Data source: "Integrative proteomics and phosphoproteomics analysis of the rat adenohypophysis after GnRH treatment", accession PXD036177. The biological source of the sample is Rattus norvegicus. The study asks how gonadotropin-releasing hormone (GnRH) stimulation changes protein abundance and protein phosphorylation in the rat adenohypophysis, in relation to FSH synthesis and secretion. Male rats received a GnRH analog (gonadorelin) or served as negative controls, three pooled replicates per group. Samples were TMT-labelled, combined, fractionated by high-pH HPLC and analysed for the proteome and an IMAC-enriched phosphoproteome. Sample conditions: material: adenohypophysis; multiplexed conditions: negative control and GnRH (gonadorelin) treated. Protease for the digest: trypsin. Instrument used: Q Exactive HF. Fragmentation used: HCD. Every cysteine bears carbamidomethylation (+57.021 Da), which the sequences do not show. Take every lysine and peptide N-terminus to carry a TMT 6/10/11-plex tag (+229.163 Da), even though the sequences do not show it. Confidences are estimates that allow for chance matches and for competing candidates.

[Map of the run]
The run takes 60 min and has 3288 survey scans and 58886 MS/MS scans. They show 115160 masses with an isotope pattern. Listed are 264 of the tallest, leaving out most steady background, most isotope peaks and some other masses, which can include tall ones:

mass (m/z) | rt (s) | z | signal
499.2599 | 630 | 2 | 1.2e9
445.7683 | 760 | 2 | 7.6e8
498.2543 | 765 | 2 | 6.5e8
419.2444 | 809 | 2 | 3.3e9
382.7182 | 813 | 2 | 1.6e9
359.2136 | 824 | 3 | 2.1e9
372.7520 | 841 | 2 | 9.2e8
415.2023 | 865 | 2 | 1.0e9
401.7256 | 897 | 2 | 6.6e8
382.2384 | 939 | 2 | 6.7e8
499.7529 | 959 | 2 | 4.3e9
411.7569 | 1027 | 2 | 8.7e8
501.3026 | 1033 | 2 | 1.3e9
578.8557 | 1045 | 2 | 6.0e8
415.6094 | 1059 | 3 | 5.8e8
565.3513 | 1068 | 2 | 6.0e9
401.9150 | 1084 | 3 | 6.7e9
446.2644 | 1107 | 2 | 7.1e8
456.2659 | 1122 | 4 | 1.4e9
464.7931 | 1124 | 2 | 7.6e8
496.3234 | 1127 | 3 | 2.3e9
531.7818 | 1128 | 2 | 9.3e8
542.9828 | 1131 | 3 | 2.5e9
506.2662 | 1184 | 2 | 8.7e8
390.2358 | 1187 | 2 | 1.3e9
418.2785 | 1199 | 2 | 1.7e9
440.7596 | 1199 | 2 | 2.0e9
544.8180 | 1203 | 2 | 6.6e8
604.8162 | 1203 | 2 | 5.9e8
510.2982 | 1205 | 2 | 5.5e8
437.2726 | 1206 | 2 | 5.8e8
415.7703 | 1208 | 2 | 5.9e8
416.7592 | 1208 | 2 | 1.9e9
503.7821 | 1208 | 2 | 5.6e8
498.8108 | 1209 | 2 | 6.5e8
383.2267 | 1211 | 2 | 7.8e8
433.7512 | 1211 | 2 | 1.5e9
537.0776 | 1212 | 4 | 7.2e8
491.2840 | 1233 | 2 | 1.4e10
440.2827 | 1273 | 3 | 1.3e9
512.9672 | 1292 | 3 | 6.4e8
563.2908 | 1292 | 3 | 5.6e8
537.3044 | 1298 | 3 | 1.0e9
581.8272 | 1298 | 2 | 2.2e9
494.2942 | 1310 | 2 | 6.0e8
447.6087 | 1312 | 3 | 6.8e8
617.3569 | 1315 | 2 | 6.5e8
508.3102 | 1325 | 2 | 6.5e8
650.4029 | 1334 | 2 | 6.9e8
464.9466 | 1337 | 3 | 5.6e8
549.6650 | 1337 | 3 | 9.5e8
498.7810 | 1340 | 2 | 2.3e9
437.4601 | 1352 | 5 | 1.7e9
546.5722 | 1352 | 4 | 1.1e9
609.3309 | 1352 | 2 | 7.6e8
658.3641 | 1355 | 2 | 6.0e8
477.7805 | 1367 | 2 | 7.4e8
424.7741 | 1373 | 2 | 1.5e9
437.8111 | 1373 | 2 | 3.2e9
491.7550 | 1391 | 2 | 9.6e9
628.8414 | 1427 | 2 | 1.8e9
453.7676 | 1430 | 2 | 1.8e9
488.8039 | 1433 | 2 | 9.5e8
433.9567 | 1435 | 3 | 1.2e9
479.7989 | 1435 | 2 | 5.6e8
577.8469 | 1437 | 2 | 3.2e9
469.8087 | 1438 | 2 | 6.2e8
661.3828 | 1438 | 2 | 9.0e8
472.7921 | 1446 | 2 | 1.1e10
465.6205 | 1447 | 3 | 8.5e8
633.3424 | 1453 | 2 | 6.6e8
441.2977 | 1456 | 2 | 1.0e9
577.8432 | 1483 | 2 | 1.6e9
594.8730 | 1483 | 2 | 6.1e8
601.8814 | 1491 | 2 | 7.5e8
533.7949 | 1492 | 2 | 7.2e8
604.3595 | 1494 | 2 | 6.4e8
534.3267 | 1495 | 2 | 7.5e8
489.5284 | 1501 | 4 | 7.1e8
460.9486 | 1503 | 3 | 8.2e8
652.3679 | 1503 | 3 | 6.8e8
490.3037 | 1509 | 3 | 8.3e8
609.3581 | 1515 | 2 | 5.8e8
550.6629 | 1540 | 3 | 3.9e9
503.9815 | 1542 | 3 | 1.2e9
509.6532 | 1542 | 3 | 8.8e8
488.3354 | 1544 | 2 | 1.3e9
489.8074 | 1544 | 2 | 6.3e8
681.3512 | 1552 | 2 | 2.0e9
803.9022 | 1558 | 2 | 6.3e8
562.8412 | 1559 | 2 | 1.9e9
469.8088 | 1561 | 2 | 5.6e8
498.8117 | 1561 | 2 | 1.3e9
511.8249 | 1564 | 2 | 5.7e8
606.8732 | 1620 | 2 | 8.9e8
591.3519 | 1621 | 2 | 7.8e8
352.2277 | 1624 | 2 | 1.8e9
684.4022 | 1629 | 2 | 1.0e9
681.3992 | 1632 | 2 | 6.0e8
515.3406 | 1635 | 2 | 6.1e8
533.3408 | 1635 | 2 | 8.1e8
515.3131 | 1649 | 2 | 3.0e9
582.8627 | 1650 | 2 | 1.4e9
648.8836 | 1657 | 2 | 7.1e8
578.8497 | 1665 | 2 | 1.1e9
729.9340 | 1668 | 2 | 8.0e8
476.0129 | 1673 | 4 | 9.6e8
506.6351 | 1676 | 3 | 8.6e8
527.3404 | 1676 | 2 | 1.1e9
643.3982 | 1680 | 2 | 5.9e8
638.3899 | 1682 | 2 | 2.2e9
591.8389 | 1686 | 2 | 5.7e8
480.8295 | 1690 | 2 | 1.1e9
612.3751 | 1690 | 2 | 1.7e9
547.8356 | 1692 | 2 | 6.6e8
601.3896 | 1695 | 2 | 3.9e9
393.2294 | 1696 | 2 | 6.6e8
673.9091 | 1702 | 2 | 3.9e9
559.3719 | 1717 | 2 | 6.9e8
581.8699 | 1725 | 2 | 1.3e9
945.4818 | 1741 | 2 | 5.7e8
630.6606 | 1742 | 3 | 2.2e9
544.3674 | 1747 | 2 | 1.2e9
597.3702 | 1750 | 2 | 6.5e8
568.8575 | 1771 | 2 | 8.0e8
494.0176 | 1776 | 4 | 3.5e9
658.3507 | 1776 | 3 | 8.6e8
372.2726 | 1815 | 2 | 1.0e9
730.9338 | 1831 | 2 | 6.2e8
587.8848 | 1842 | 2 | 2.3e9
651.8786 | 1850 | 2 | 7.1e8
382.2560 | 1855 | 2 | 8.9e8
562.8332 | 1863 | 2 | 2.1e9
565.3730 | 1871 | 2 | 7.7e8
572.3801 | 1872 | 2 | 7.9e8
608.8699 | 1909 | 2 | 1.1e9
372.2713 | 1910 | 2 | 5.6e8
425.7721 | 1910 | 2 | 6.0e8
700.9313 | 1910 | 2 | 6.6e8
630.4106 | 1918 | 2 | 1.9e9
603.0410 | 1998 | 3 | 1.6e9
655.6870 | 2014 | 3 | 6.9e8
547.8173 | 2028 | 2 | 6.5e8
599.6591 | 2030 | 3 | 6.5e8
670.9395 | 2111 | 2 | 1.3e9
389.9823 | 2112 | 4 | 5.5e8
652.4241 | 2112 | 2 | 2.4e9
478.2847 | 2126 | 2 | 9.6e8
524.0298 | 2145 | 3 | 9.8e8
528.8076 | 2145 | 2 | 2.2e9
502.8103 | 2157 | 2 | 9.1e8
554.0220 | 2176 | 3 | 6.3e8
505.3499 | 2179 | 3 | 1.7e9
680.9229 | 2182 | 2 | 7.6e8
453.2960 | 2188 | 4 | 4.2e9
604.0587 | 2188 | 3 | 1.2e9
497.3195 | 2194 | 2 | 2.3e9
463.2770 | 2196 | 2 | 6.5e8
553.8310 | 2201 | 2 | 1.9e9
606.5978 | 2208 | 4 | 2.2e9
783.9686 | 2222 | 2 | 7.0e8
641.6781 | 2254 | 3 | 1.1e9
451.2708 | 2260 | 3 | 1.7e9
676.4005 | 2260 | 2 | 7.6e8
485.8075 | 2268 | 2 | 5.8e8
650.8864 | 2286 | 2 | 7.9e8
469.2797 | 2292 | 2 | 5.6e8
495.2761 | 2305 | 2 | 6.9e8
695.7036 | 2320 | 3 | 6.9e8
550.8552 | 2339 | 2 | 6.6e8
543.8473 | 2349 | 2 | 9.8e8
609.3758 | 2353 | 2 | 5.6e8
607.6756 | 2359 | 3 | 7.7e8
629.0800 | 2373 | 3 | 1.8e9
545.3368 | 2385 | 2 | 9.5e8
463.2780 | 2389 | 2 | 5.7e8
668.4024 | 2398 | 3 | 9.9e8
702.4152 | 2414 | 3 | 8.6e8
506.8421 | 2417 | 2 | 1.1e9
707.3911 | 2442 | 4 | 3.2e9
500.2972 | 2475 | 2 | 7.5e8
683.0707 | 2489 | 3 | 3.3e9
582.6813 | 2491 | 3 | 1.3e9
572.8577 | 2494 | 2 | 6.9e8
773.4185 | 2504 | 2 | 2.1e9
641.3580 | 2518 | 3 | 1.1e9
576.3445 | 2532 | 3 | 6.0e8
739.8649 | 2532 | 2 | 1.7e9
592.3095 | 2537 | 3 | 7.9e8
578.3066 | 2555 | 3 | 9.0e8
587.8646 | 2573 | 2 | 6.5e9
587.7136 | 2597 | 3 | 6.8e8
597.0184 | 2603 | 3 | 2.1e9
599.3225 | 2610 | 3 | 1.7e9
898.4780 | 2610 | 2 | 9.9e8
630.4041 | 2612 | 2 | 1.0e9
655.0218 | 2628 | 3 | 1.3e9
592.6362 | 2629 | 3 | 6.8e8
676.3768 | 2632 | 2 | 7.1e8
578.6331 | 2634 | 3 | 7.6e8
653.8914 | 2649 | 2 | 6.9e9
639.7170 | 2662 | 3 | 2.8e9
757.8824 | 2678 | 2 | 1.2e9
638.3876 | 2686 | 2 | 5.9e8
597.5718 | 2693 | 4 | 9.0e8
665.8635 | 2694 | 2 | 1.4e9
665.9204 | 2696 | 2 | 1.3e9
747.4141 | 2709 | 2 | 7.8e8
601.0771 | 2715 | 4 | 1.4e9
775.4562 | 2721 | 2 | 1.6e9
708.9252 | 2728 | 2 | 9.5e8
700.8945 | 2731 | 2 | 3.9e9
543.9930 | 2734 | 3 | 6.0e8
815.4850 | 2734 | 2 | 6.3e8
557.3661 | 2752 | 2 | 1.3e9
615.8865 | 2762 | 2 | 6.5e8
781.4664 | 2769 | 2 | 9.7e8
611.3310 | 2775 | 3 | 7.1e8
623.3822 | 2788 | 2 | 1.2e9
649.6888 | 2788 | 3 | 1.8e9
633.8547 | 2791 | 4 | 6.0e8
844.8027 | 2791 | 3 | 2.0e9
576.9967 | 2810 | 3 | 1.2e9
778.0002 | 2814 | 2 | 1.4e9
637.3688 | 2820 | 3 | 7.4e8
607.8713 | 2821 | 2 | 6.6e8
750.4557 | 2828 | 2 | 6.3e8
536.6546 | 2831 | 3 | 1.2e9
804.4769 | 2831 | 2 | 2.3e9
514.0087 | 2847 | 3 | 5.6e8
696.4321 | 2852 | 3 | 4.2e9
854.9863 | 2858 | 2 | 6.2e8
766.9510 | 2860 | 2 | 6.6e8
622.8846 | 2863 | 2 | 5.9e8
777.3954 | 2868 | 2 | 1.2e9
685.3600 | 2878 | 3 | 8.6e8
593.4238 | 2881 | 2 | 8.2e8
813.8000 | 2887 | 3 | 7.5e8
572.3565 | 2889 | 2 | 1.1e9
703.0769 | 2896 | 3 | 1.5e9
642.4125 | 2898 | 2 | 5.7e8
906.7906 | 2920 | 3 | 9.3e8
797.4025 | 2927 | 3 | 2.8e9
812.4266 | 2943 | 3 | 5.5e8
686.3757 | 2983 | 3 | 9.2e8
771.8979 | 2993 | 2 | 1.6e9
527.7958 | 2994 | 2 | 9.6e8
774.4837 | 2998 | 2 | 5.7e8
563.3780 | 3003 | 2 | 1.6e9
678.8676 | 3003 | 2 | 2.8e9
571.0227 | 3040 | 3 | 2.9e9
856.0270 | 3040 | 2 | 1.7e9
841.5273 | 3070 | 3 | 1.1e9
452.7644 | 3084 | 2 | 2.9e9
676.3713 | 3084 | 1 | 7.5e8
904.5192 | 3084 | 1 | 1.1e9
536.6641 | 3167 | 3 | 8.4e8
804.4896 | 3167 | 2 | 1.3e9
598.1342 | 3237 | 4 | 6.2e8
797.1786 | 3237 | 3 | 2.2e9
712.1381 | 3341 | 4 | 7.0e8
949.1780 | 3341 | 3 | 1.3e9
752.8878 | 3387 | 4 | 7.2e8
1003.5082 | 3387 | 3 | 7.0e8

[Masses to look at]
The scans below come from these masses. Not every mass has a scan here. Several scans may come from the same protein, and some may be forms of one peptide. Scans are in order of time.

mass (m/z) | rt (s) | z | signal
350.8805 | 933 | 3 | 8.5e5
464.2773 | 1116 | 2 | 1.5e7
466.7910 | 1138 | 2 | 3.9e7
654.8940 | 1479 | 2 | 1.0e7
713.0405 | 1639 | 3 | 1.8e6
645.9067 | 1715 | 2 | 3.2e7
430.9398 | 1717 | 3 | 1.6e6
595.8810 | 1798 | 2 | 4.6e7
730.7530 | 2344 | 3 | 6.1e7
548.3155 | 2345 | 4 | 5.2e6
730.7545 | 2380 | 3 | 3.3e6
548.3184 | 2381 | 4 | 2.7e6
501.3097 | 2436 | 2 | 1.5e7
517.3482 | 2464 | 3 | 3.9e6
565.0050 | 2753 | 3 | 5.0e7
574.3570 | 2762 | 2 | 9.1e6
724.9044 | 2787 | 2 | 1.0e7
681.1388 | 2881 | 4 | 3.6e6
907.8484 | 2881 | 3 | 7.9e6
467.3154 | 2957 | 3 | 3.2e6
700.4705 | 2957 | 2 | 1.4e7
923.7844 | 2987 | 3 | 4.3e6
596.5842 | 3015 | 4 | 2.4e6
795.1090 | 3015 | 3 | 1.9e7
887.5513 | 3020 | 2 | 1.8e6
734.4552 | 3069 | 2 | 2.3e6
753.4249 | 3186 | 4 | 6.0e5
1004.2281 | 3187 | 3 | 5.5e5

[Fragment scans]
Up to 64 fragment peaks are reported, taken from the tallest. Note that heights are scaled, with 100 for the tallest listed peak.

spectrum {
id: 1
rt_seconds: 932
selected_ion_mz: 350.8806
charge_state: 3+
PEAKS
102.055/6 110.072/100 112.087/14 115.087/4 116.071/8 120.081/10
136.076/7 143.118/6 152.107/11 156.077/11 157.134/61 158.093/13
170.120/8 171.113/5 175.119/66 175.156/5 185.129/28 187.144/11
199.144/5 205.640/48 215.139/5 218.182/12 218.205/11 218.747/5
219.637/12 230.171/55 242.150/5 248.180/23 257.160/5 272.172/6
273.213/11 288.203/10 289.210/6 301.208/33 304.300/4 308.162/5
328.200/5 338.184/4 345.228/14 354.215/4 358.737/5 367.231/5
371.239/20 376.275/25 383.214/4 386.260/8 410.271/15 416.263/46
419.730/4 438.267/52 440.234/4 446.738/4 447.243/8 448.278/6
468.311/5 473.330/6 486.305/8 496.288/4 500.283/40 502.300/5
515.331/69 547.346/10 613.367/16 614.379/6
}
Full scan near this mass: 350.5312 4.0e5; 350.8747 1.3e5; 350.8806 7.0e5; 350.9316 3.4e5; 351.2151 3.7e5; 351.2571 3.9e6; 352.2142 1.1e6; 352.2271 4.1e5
Fragment annotation:
175.119: y1 +R
272.172: y2 +P
613.367: y5 +VEL
367.231: b1 +H
438.267: b2 +A
219.637: b2^2
158.093: y1-17
496.288: y4-18
410.271: a2
102.055: E immonium
110.072: H immonium
112.087: R-17 immonium
230.171: whole tag
Putative peptide: HAVELPR
Estimated probability: 80%
From: Transmembrane protein 108 (Tmem108, A0A8I6GI14), if the peptide is right

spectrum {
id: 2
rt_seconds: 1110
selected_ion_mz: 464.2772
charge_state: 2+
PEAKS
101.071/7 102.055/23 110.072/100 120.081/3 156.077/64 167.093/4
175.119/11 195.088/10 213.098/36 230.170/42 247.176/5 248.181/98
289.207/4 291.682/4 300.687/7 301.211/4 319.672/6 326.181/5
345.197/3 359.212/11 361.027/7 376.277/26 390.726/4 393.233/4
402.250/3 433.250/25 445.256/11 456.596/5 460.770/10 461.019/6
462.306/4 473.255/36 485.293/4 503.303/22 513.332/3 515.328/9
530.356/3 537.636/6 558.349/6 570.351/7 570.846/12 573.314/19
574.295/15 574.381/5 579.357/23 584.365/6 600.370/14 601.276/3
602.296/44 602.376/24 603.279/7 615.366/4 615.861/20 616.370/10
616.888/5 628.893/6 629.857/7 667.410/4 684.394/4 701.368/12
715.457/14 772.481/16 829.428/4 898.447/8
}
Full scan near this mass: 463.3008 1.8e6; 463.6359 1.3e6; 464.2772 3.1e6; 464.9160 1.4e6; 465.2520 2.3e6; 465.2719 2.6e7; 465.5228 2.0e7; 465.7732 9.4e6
Fragment annotation:
156.077: y1 +H
213.098: y2 +G
326.181: y3 +I
301.211: b1 +A
402.250: b2 +T
503.303: b3 +T
602.376: b4 +V
715.457: b5 +I
772.481: b6 +G
195.088: y2-18
485.293: b3-18
584.365: b4-18
574.381: a4
110.072: H immonium
230.170: whole tag
Putative peptide: ATTVIGH
Estimated probability: 99%
From: Pappalysin 2 (Pappa2, A0A0G2JU68)

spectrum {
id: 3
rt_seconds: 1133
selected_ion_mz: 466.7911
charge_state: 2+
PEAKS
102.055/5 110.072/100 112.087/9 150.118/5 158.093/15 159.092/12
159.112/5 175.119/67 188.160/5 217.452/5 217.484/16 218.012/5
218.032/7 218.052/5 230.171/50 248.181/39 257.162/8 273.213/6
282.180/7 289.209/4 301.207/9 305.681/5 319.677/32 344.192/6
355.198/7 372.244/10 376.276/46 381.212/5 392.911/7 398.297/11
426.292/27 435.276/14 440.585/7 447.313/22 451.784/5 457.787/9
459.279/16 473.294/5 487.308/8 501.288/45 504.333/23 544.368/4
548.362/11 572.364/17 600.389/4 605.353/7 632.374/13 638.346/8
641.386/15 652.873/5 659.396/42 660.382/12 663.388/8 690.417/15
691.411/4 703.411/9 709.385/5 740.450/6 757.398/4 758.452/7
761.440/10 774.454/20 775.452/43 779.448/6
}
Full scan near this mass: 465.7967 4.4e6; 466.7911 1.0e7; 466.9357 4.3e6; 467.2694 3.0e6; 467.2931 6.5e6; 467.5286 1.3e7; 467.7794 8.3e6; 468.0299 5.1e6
Fragment annotation:
175.119: y1 +R
632.374: y6
301.207: b1 +A
372.244: b2 +A
459.279: b3 +S
572.364: b4 +I
659.396: b5 +S
758.452: b6 +V
158.093: y1-17
257.162: y2-17
344.192: y3-17
641.386: b5-18
740.450: b6-18
273.213: a1
544.368: a4
457.787: prec-18^2
112.087: R-17 immonium
230.171: whole tag
Putative peptide: AASISVR
Estimated probability: 99%
From: Hydroxymethylglutaryl-CoA lyase, mitochondrial (Hmgcl, P97519)
Likely also present: AAEHAWQK (3+), giving y1 376.276, b3 501.288, y2 504.333, b4 638.346, y3 690.417, b5 709.385

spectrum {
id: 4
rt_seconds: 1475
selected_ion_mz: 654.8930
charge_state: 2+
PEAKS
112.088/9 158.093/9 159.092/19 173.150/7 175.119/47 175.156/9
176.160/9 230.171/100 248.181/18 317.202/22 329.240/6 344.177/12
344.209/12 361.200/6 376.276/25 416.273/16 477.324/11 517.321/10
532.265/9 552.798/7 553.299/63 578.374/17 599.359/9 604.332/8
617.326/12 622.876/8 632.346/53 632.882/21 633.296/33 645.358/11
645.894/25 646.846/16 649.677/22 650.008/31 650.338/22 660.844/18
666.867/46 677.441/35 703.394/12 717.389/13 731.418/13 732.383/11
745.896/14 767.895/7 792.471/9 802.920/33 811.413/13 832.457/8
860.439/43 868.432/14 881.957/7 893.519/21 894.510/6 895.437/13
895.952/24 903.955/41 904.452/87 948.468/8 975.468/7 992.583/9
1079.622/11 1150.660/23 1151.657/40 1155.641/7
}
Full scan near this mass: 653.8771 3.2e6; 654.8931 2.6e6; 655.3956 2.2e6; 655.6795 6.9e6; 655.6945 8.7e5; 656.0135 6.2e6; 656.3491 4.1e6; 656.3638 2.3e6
Fragment annotation:
376.276: y1 +K
477.324: y2 +T
578.374: y3 +T
677.441: y4 +V
792.471: y5 +D
893.519: y6 +T
992.583: y7 +V
317.202: b1 +S
416.273: b2 +V
517.321: b3 +T
632.346: b4 +D
731.418: b5 +V
832.457: b6 +T
645.894: prec-18^2
230.171: whole tag
Putative peptide: SVTDVTTK
Estimated probability: 99%
From: DnaJ homolog subfamily C member 1 (Dnajc1, F1LVX1)
Likely also present: NSSDKDQSLGNWR (3+), giving y1 175.119, y2 361.200, y4 532.265, y6 732.383, y7 860.439, y8 975.468

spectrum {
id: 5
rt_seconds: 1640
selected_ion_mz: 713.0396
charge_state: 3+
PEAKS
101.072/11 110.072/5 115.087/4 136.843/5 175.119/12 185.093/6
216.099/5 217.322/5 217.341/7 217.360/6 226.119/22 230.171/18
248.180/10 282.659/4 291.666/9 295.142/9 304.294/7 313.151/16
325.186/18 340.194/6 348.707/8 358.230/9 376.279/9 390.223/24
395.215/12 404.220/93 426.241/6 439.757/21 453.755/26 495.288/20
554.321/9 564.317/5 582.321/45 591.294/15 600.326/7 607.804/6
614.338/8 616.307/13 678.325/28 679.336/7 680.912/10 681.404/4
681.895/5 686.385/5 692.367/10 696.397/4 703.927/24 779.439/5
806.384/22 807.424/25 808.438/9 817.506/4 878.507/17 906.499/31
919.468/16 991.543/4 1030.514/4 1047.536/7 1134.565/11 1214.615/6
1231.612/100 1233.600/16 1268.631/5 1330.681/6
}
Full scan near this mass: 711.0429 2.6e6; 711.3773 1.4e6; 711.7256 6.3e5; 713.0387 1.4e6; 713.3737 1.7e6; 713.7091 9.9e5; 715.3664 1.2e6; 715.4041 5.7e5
Fragment annotation:
175.119: y1 +R
591.294: y5
678.325: y6 +S
806.384: y7 +Q
919.468: y8 +L
1047.536: y9 +Q
1134.565: y10 +S
1231.612: y11 +P
616.307: y11^2
1330.681: y12 +V
358.230: b2 +GA
495.288: b3 +H
582.321: b4 +S
291.666: b4^2
340.194: b5^2 +P
807.424: b6 +Q
404.220: b6^2
906.499: b7 +V
453.755: b7^2
607.804: y11-17^2
564.317: b4-18
282.659: b4-18^2
395.215: b6-18^2
779.439: a6
878.507: a7
185.093: internal-SP
216.099: internal-SQ
226.119: internal-PQ
295.142: internal-SPQ-18
313.151: internal-SPQ
325.186: internal-PQV
101.072: Q immonium
110.072: H immonium
230.171: whole tag
Putative peptide: GAHSPQVPSQLQSPMTSR
Estimated probability: 99%
From: Serine-rich synapse associated protein SERSAP1 (Q5JCS7)

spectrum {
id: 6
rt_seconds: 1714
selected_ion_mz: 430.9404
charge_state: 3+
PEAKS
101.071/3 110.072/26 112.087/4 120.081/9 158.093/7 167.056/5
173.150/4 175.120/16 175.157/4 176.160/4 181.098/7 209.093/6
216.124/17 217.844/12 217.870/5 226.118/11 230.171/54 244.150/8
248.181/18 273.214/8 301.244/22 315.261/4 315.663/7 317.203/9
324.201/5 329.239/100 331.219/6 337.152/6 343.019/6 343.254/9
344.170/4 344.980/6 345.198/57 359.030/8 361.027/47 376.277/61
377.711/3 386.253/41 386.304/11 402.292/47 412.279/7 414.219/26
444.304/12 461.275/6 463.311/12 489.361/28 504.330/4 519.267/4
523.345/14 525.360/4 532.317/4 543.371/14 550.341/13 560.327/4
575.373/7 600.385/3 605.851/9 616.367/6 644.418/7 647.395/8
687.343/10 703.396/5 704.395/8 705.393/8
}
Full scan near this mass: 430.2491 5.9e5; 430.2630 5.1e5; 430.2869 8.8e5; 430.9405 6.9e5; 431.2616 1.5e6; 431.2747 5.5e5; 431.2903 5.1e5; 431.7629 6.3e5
Fragment annotation:
376.277: y1 +K
463.311: y2 +S
550.341: y3 +S
647.395: y4 +P
324.201: y4^2
343.254: b1 +I
444.304: b2 +T
543.371: b3 +V
644.418: b4 +T
525.360: b3-18
315.261: a1
230.171: whole tag
Putative peptide: ITVTPSSK
Estimated probability: 99%
From: Nodal modulator 1 (Nomo1, D3ZSA9)

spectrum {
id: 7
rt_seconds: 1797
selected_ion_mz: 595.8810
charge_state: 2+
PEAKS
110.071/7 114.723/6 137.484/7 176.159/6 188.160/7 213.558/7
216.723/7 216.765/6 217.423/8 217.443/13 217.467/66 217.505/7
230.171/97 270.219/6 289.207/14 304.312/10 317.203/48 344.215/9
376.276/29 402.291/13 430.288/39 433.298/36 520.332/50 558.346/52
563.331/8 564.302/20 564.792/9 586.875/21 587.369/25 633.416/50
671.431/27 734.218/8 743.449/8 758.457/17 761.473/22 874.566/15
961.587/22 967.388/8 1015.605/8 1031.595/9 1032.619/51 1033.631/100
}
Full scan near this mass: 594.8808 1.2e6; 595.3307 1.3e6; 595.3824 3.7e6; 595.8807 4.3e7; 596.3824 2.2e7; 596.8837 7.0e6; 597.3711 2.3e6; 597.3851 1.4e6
Fragment annotation:
376.276: y1 +K
433.298: y2 +G
520.332: y3 +S
633.416: y4 +L
761.473: y5 +Q
874.566: y6 +L
317.203: b1 +S
430.288: b2 +L
558.346: b3 +Q
671.431: b4 +L
758.457: b5 +S
289.207: a1
402.291: a2
586.875: prec-18^2
587.369: prec-17^2
230.171: whole tag
Putative peptide: SLQLSGK
Estimated probability: 99%
From: Nodal modulator 1 (Nomo1, D3ZSA9)

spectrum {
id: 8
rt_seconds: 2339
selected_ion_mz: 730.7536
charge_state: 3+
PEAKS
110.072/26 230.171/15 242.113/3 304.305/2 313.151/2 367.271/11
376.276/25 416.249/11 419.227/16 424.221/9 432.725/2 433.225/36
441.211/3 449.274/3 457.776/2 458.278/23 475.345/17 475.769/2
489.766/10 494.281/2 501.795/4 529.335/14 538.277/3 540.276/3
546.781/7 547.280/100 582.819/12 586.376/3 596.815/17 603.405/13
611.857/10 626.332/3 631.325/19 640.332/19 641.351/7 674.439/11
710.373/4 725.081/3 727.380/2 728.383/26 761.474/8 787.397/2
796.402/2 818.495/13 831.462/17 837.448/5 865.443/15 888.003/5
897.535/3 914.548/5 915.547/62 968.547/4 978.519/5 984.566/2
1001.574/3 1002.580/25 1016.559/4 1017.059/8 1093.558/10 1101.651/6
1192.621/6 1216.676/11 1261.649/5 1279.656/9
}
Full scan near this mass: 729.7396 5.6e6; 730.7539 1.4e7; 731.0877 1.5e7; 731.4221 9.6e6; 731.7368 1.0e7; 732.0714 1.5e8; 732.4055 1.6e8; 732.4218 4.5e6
Fragment annotation:
376.276: y1 +K
367.271: y2^2 +K
611.857: y7^2
831.462: y11^2
888.003: y12^2 +L
416.249: b1 +W
529.335: b2 +L
968.547: b6
725.081: prec-17^3
230.171: whole tag
Putative peptide: WLPVQDSGTEDKK
Estimated probability: 90%
From: Signal peptidase complex subunit 1 (Spcs1, D3ZFK5)

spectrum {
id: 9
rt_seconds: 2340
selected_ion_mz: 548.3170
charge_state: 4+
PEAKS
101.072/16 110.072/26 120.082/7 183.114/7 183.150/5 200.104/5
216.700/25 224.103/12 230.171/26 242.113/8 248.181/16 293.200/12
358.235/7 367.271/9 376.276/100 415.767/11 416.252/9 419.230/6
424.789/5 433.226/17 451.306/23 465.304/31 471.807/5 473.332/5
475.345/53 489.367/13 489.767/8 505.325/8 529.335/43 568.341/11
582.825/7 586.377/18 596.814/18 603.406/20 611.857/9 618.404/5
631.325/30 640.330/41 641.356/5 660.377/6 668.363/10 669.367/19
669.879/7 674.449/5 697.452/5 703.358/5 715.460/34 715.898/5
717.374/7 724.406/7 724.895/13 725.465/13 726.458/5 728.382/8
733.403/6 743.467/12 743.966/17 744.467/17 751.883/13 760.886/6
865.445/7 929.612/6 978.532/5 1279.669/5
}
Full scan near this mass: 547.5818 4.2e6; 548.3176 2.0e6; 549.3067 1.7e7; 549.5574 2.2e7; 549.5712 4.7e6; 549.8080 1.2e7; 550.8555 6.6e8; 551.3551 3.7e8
Same neutral mass as scan 8, at another charge and at about the same time. Shared peaks include scan 8's b1, b2, y1, y2^2 and y7^2.
Fragment annotation:
376.276: y1 +K
367.271: y2^2 +K
424.789: y3^2 +D
568.341: y6^2 +GTE
611.857: y7^2 +S
669.367: y8^2 +D
733.403: y9^2 +Q
416.252: b1 +W
529.335: b2 +L
725.465: b4 +PV
660.377: y8-18^2
724.406: y9-18^2
724.895: y9-17^2
101.072: Q immonium
230.171: whole tag
Putative peptide: WLPVQDSGTEDKK
Estimated probability: 99%
From: Signal peptidase complex subunit 1 (Spcs1, D3ZFK5)
Likely also present: TYFSHIDVSPGSAQVK (4+), giving y2 475.345, y3 603.406, b3 641.356, b4 728.382, b5 865.445, b6 978.532

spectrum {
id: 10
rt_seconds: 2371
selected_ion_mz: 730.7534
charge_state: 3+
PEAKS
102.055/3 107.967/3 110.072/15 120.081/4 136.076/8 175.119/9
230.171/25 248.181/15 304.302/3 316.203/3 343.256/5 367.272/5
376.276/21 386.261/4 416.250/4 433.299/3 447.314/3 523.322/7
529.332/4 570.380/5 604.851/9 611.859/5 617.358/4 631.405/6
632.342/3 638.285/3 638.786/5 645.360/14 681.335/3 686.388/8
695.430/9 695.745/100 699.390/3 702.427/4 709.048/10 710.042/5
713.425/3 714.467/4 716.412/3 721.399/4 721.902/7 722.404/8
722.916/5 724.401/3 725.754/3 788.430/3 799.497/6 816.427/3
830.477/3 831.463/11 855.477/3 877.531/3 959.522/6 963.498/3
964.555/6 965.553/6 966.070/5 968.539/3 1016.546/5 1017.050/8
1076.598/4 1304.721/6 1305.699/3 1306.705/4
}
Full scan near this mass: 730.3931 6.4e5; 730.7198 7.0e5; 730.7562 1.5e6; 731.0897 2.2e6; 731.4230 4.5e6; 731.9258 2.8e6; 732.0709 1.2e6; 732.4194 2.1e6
Same neutral mass as scan 9, in a different charge state. Recurring here: that scan's b1, b2, y1, y2^2 and y7^2.
Fragment annotation:
376.276: y1 +K
367.272: y2^2 +K
611.859: y7^2
831.463: y11^2
416.250: b1 +W
529.332: b2 +L
968.539: b6
724.401: y9-18^2
102.055: E immonium
230.171: whole tag
Putative peptide: WLPVQDSGTEDKK
Estimated probability: 90%
From: Signal peptidase complex subunit 1 (Spcs1, D3ZFK5)

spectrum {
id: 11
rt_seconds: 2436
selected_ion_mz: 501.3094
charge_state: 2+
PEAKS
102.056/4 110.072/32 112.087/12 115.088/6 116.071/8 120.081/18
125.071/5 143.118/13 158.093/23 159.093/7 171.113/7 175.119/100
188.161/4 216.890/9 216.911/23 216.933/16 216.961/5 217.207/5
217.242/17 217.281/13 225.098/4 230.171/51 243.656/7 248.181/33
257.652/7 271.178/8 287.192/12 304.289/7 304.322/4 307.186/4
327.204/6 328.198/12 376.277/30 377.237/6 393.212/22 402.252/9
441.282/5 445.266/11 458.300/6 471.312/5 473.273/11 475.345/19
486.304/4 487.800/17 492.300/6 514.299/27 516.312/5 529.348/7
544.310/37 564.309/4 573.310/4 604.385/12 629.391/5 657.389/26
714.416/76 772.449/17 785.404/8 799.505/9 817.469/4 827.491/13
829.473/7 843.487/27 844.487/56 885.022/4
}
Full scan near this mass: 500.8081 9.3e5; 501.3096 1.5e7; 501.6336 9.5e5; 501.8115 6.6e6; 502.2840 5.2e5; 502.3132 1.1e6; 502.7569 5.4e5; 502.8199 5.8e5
Fragment annotation:
175.119: y1 +R
529.348: y5
287.192: b1 +G
473.273: b2 +W
544.310: b3 +A
657.389: b4 +L
714.416: b5 +G
827.491: b6 +I
158.093: y1-17
271.178: y2-17
328.198: y3-17
441.282: y4-17
516.312: a3
799.505: a6
492.300: prec-18^2
112.087: R-17 immonium
159.093: W immonium
230.171: whole tag
Putative peptide: GWALGIR
Estimated probability: 98%
From: Pappalysin 2 (Pappa2, A0A0G2JU68)

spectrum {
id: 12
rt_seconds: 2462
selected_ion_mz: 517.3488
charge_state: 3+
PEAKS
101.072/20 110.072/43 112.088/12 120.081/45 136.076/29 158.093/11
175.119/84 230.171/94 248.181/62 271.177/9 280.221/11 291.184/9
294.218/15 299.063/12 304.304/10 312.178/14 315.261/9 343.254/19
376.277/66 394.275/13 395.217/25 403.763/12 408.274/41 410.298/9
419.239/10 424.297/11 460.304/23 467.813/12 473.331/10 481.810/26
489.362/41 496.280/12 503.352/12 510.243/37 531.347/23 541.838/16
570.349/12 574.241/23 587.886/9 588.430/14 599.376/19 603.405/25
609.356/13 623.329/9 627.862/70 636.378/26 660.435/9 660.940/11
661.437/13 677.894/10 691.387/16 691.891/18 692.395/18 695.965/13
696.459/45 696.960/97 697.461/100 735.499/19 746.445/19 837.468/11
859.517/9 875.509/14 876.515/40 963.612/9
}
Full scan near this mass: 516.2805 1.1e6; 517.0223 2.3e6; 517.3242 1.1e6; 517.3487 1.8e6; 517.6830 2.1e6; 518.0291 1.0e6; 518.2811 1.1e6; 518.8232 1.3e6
Fragment annotation:
376.277: y1 +K
489.362: y2 +L
588.430: y3 +V
735.499: y4 +F
963.612: y6 +VE
294.218: b1^2 +K
408.274: b3^2 +VE
481.810: b4^2 +F
531.347: b5^2 +V
587.886: b6^2 +L
120.081: F immonium
230.171: whole tag
Putative peptide: KVEFVLK
Estimated probability: 99%
From: Attractin (Atrn, Q99J86)

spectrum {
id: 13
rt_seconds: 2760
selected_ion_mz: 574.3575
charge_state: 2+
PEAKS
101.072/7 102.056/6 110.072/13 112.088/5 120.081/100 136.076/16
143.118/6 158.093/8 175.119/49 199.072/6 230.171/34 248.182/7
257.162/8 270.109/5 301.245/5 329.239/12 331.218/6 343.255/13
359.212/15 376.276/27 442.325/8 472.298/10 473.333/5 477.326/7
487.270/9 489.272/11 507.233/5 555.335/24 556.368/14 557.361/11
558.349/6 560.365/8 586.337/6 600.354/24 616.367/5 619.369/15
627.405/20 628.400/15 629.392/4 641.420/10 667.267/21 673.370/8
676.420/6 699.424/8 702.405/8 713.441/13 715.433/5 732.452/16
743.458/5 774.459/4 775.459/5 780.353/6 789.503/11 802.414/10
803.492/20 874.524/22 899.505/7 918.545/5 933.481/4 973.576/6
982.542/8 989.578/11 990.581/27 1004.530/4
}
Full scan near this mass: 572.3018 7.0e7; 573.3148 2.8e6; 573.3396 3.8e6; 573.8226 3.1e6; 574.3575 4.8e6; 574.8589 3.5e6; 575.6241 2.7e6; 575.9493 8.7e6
Fragment annotation:
175.119: y1 +R
676.420: y6
789.503: y7 +L
359.212: b1 +E
472.298: b2 +L
619.369: b3 +F
732.452: b4 +L
803.492: b5 +A
874.524: b6 +A
973.576: b7 +V
158.093: y1-17
257.162: y2-17
331.218: a1
102.056: E immonium
112.088: R-17 immonium
120.081: F immonium
230.171: whole tag
Putative peptide: ELFLAAVR
Estimated probability: 99%
From: Peroxisomal targeting signal 1 receptor (Pex5, Q2M2R8)

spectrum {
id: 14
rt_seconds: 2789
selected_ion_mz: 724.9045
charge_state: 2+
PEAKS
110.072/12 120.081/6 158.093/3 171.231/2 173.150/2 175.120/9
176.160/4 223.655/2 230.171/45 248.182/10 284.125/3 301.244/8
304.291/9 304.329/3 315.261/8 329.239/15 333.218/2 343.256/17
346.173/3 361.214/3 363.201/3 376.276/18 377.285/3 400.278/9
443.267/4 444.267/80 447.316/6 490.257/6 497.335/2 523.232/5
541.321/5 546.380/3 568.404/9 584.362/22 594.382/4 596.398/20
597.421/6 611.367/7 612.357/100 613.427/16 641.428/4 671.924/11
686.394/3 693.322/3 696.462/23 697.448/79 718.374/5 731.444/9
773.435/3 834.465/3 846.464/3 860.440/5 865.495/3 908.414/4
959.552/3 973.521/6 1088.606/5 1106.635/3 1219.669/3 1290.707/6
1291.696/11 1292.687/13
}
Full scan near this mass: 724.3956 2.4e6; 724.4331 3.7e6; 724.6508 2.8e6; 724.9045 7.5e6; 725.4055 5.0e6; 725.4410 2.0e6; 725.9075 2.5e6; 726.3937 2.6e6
Fragment annotation:
175.120: y1 +R
363.201: y3 +TS
731.444: y7
846.464: y8 +D
959.552: y9 +I
1088.606: y10 +E
361.214: b1 +M
490.257: b2 +E
718.374: b4 +ID
860.440: b6 +AA
973.521: b7 +L
158.093: y1-17
346.173: y3-17
333.218: a1
230.171: whole tag
Putative peptide: MEIDAALLTSR
Estimated probability: 90%
From: Pappalysin 2 (Pappa2, A0A0G2JU68)

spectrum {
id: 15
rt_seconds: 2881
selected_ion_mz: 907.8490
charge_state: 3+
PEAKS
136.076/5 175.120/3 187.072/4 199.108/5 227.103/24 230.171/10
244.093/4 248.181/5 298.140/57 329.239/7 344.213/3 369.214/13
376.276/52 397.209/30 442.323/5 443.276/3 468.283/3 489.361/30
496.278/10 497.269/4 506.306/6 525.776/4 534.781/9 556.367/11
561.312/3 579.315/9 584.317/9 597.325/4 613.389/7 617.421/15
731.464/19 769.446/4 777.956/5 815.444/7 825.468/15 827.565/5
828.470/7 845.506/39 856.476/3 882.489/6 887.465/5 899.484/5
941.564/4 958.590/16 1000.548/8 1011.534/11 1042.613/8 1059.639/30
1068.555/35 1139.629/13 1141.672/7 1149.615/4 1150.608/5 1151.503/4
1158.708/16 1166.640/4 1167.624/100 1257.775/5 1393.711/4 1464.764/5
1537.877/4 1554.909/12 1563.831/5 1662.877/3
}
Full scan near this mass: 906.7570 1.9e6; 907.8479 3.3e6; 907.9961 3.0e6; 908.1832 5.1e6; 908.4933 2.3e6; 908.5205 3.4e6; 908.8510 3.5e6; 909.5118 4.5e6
Fragment annotation:
376.276: y1 +K
489.361: y2 +I
617.421: y3 +Q
731.464: y4 +N
845.506: y5 +N
958.590: y6 +L
1059.639: y7 +T
1158.708: y8 +V
1257.775: y9 +V
1554.909: y12 +PEA
777.956: y12^2
329.239: b1 +V
442.323: b2 +L
556.367: b3 +N
613.389: b4 +G
825.468: b6 +PD
882.489: b7 +G
1011.534: b8 +E
1068.555: b9 +G
1167.624: b10 +V
1393.711: b12 +PE
1464.764: b13 +A
1563.831: b14 +V
941.564: y6-17
1042.613: y7-17
1141.672: y8-17
1537.877: y12-17
769.446: y12-17^2
1149.615: b10-18
1139.629: a10
187.072: internal-GE
199.108: internal-PE-28
227.103: internal-PE
244.093: internal-GEG
298.140: internal-PEA
397.209: internal-VPEA
496.278: internal-PEAVV
597.325: internal-PEAVVT
230.171: whole tag
Putative peptide: VLNGPDGEGVPEAVVTLNNQIK
Estimated probability: 99%
From: Nodal modulator 1 (Nomo1, D3ZSA9)
Likely also present: NVLCGNIPPDLFAR (2+), giving y1 175.120, y4 506.306, y7 815.444, b6 887.465, b7 1000.548

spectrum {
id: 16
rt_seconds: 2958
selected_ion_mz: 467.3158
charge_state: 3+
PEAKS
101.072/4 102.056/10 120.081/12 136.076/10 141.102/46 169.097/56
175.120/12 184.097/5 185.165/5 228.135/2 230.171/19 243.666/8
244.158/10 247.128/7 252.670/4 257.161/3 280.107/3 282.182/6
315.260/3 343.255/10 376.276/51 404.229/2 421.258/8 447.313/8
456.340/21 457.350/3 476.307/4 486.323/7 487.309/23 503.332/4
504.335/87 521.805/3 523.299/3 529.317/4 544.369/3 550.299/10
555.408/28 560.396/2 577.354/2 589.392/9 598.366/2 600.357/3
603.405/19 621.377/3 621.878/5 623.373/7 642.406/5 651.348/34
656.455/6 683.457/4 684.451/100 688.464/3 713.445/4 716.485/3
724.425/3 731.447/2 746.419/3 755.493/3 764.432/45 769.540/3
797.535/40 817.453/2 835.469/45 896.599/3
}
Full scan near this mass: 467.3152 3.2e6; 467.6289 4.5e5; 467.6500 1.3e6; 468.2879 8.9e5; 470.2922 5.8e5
Fragment annotation:
376.276: y1 +K
504.335: y2 +Q
252.670: y2^2
603.405: y3 +V
716.485: y4 +L
343.255: b1 +L
456.340: b2 +L
555.408: b3 +V
684.451: b4 +E
797.535: b5 +L
896.599: b6 +V
486.323: y2-18
487.309: y2-17
244.158: y2-17^2
315.260: a1
656.455: a4
769.540: a5
228.135: internal-VQ
101.072: Q immonium
102.056: E immonium
230.171: whole tag
Putative peptide: LLVELVQK
Estimated probability: 99%
From: DnaJ homolog subfamily C member 1 (Dnajc1, F1LVX1)

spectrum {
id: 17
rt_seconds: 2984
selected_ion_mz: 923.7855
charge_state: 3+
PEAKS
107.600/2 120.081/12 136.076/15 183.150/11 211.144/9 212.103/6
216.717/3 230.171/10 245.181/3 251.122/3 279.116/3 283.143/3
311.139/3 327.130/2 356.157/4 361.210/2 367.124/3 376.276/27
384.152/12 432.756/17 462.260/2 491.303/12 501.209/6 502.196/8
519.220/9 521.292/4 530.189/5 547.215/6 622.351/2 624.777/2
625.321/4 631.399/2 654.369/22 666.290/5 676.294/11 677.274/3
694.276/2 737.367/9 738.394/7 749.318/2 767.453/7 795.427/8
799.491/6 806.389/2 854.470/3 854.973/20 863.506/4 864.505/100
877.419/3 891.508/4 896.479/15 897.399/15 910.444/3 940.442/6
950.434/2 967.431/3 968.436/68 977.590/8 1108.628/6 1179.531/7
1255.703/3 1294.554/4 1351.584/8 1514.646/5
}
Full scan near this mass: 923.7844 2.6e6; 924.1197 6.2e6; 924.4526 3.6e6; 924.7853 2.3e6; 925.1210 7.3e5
Fragment annotation:
376.276: y1 +K
491.303: y2 +D
654.369: y3 +Y
767.453: y4 +L
864.505: y5 +P
432.756: y5^2
977.590: y6 +I
1108.628: y7 +M
1255.703: y8 +F
738.394: y10^2 +GY
521.292: b2 +YQ
737.367: b4 +TD
897.399: b5 +C
968.436: b6 +A
1179.531: b8 +PN
1294.554: b9 +N[+0.9840]
1351.584: b10 +G
1514.646: b11 +Y
950.434: b6-18
940.442: a6
183.150: internal-IP-28
211.144: internal-IP
212.103: internal-PN
251.122: internal-FM-28
279.116: internal-FM
283.143: internal-YF-28
311.139: internal-YF
327.130: internal-PNN[+0.9840]
384.152: internal-PNN[+0.9840]G
547.215: internal-PNN[+0.9840]GY
120.081: F immonium
136.076: Y immonium
230.171: whole tag
Putative peptide: YQTDCAPNN[+0.9840]GYFMIPLYDK
Estimated probability: 98%
From: Nodal modulator 1 (Nomo1, D3ZSA9)

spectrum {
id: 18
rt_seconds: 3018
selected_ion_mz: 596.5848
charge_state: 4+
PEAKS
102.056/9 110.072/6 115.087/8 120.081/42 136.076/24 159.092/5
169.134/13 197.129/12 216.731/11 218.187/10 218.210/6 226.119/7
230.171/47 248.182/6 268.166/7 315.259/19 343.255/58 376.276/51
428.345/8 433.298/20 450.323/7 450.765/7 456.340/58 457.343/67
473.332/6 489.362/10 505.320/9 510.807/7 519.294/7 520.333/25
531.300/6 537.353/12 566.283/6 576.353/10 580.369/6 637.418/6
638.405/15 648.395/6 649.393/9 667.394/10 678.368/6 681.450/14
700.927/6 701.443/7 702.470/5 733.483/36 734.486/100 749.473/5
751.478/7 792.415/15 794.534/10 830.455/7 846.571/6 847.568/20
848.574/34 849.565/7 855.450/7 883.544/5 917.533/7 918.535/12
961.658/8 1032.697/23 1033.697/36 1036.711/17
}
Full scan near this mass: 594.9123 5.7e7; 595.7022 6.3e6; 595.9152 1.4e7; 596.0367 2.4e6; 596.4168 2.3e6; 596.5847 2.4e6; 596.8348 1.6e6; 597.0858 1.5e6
Fragment annotation:
376.276: y1 +K
433.298: y2 +G
520.333: y3 +S
667.394: y4 +F
830.455: y5 +Y
531.300: b3 +AET
678.368: b4 +F
792.415: b5 +N
649.393: y4-18
268.166: internal-GLP
102.056: E immonium
120.081: F immonium
136.076: Y immonium
230.171: whole tag
Putative peptide: AETFNPQGGLPVLYFSGK
Estimated probability: 90%
From: Pappalysin 2 (Pappa2, A0A0G2JU68)

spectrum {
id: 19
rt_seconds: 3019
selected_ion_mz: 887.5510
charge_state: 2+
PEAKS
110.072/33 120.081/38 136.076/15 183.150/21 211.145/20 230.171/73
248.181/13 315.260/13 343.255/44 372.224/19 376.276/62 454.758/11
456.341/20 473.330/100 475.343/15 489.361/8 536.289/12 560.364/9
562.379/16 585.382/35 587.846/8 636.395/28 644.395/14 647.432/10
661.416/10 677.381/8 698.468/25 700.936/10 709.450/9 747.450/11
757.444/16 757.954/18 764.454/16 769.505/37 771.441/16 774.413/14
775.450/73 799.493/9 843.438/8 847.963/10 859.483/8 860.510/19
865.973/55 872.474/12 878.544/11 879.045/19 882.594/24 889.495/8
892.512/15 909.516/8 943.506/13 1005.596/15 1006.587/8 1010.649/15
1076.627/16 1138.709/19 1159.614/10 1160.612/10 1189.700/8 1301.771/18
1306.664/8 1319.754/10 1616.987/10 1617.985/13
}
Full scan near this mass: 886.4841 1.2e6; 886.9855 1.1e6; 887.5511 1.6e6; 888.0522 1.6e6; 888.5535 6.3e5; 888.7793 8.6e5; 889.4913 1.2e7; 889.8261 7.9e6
Fragment annotation:
376.276: y1 +K
473.330: y2 +P
636.395: y3 +Y
764.454: y4 +Q
892.512: y5 +Q
1005.596: y6 +L
1076.627: y7 +A
343.255: b1 +L
456.341: b2 +L
585.382: b3 +E
698.468: b4 +L
769.505: b5 +A
882.594: b6 +L
1010.649: b7 +Q
1138.709: b8 +Q
1301.771: b9 +Y
315.260: a1
878.544: prec-18^2
879.045: prec-17^2
136.076: Y immonium
230.171: whole tag
Putative peptide: LLELALQQYPK
Estimated probability: 99%
From: DnaJ homolog subfamily C member 1 (Dnajc1, F1LVX1)

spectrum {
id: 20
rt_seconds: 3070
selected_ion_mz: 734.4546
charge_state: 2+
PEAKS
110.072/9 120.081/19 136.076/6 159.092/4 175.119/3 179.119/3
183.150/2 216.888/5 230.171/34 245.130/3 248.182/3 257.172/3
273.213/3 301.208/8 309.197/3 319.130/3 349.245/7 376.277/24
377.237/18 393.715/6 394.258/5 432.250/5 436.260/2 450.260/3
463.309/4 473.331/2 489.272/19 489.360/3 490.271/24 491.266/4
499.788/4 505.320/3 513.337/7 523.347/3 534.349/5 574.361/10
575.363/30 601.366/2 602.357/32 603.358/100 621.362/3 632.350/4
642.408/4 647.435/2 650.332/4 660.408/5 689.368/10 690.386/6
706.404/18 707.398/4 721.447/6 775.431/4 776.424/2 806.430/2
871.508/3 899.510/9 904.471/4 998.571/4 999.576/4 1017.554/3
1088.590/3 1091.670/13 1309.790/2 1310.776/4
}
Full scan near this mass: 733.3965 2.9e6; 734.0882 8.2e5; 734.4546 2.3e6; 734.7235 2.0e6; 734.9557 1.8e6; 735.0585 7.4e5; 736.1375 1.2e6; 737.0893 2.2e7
Fragment annotation:
376.277: y1 +K
463.309: y2 +S
534.349: y3 +A
647.435: y4 +L
1091.670: y8
377.237: b1 +F
621.362: b3 +PF
603.358: b3-18
349.245: a1
120.081: F immonium
230.171: whole tag
Putative peptide: FPFISLASK
Estimated probability: 99%
From: Serine-rich synapse associated protein SERSAP1 (Q5JCS7)
Likely also present: SSLDGPIVLAIEDFHK (3+), giving y2 513.337, b4 632.350, y3 660.408, b5 689.368, y4 775.431, b7 899.510, y5 904.471, b8 998.571, y6 1017.554

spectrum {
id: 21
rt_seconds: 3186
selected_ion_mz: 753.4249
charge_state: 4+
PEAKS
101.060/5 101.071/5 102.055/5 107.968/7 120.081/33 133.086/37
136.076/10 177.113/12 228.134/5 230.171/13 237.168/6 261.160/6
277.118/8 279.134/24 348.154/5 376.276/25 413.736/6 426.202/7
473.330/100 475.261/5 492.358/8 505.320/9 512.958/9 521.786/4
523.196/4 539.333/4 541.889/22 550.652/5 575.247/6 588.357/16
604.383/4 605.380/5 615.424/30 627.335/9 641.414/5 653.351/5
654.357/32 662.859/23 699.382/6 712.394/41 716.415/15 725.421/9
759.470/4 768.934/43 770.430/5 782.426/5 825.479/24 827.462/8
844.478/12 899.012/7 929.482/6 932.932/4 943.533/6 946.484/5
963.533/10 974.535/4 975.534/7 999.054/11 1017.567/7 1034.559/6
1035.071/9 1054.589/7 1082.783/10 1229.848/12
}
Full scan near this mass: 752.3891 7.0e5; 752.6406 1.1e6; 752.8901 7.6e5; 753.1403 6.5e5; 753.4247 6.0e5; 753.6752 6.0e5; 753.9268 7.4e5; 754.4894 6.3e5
Fragment annotation:
376.276: y1 +K
473.330: y2 +P
237.168: y2^2
588.357: y3 +D
716.415: y4 +Q
844.478: y5 +Q
943.533: y6 +V
929.482: b6
521.786: b7^2 +L
627.335: b9^2 +PN
662.859: b10^2 +A
712.394: b11^2 +V
768.934: b12^2 +L
825.479: b13^2 +L
899.012: b14^2 +F
963.533: b15^2 +E
999.054: b16^2 +A
1034.559: b17^2 +A
699.382: y4-17
413.736: y5-18^2
228.134: internal-VQ
261.160: internal-LF
277.118: internal-FE
348.154: internal-FEA
101.071: Q immonium
102.055: E immonium
120.081: F immonium
230.171: whole tag
Putative peptide: RLEEGDLPNAVLLFEAAVQQDPK
Estimated probability: 99%
From: Peroxisomal targeting signal 1 receptor (Pex5, Q2M2R8)

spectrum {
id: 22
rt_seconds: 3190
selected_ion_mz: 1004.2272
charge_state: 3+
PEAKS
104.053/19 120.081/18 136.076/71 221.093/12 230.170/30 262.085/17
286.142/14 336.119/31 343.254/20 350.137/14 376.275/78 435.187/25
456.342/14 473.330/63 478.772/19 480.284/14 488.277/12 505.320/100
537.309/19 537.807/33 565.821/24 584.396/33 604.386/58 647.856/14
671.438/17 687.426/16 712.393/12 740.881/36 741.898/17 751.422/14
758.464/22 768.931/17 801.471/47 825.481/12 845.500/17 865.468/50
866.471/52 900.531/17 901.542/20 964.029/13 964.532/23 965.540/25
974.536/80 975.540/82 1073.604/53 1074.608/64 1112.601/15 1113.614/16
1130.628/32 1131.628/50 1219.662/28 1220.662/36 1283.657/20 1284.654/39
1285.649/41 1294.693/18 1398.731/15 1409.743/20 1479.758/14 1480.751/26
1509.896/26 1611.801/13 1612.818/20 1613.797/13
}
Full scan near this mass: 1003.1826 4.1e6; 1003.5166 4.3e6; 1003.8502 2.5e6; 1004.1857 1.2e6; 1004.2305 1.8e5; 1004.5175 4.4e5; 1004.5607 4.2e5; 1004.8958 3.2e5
The same neutral mass as scan 21, at another charge and at about the same time. Recurring here: that scan's b11^2, b12^2, b13^2, y1 and y2.
Fragment annotation:
376.275: y1 +K
473.330: y2 +P
712.393: b11^2
768.931: b12^2 +L
825.481: b13^2 +L
120.081: F immonium
230.170: whole tag
Putative peptide: RLEEGDLPNAVLLFEAAVQQDPK
Estimated probability: 60%
From: Peroxisomal targeting signal 1 receptor (Pex5, Q2M2R8), if the peptide is right
Likely also present: ILQSSSEVGYDAMLGDFVNM[+15.9949]VEK (3+), giving b2 456.342, y2 505.320, b3 584.396, y3 604.386, y4 751.422, b5 758.464, b6 845.500, y5 865.468, y6 964.532, b7 974.536, b8 1073.604, b9 1130.628, y9 1283.657, b12 1479.758

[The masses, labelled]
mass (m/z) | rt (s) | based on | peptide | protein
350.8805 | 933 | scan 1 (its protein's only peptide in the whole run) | HAVELPR (uncertain) | Tmem108, if the peptide is right (rests on one peptide)
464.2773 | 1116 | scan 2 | ATTVIGH | Pappa2
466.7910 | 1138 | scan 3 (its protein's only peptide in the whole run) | AASISVR | Hmgcl (rests on one peptide)
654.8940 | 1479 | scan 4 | SVTDVTTK | Dnajc1
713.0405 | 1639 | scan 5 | GAHSPQVPSQLQSPMTSR | Serine-rich synapse associated protein SERSAP1 (Q5JCS7)
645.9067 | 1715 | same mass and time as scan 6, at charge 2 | ITVTPSSK | Nomo1
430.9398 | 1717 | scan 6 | ITVTPSSK | Nomo1
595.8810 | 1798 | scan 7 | SLQLSGK | Nomo1
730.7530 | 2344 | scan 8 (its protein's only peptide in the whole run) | WLPVQDSGTEDKK | Spcs1 (rests on one peptide)
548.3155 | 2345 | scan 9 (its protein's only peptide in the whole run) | WLPVQDSGTEDKK | Spcs1 (rests on one peptide)
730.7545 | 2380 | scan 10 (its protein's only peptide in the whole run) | WLPVQDSGTEDKK | Spcs1 (rests on one peptide)
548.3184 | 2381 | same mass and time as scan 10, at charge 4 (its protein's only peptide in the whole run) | WLPVQDSGTEDKK | Spcs1 (rests on one peptide)
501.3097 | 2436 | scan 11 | GWALGIR | Pappa2
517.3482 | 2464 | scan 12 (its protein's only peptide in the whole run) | KVEFVLK | Atrn (rests on one peptide)
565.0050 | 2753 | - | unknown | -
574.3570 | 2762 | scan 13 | ELFLAAVR | Pex5
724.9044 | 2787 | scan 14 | MEIDAALLTSR | Pappa2
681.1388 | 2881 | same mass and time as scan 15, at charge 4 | VLNGPDGEGVPEAVVTLNNQIK | Nomo1
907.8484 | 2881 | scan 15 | VLNGPDGEGVPEAVVTLNNQIK | Nomo1
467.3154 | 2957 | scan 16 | LLVELVQK | Dnajc1
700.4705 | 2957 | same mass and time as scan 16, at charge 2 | LLVELVQK | Dnajc1
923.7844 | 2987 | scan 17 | YQTDCAPNN[+0.9840]GYFMIPLYDK | Nomo1
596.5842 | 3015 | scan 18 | AETFNPQGGLPVLYFSGK | Pappa2
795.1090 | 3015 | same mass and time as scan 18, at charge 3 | AETFNPQGGLPVLYFSGK | Pappa2
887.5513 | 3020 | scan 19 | LLELALQQYPK | Dnajc1
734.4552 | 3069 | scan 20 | FPFISLASK | Serine-rich synapse associated protein SERSAP1 (Q5JCS7)
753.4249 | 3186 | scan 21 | RLEEGDLPNAVLLFEAAVQQDPK | Pex5
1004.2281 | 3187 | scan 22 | RLEEGDLPNAVLLFEAAVQQDPK (uncertain) | Pex5, if the peptide is right

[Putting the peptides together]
- Scans 2, 11, 14 and 18: 4 peptides of Pappalysin 2 (Pappa2, A0A0G2JU68). These scans cover residues 251-268, 320-326, 350-356 and 1029-1039 of its 1788 residues.
- Scans 4, 16 and 19: 3 peptides of DnaJ homolog subfamily C member 1 (Dnajc1, F1LVX1). These scans cover residues 372-379, 515-525 and 552-559 of its 565 residues.
- Scans 5 and 20: 2 peptides of Serine-rich synapse associated protein SERSAP1 (Q5JCS7). These scans cover residues 871-879 and 1114-1131 of its 1822 residues.
- Scans 6, 7, 15 and 17: 4 peptides of Nodal modulator 1 (Nomo1, D3ZSA9). These scans cover residues 59-77, 327-348, 525-531 and 755-762 of its 1230 residues.
- Scans 13 and 21: 2 peptides of Peroxisomal targeting signal 1 receptor (Pex5, Q2M2R8). These scans cover residues 346-368 and 474-481 of its 640 residues. Scan 22 may belong here too.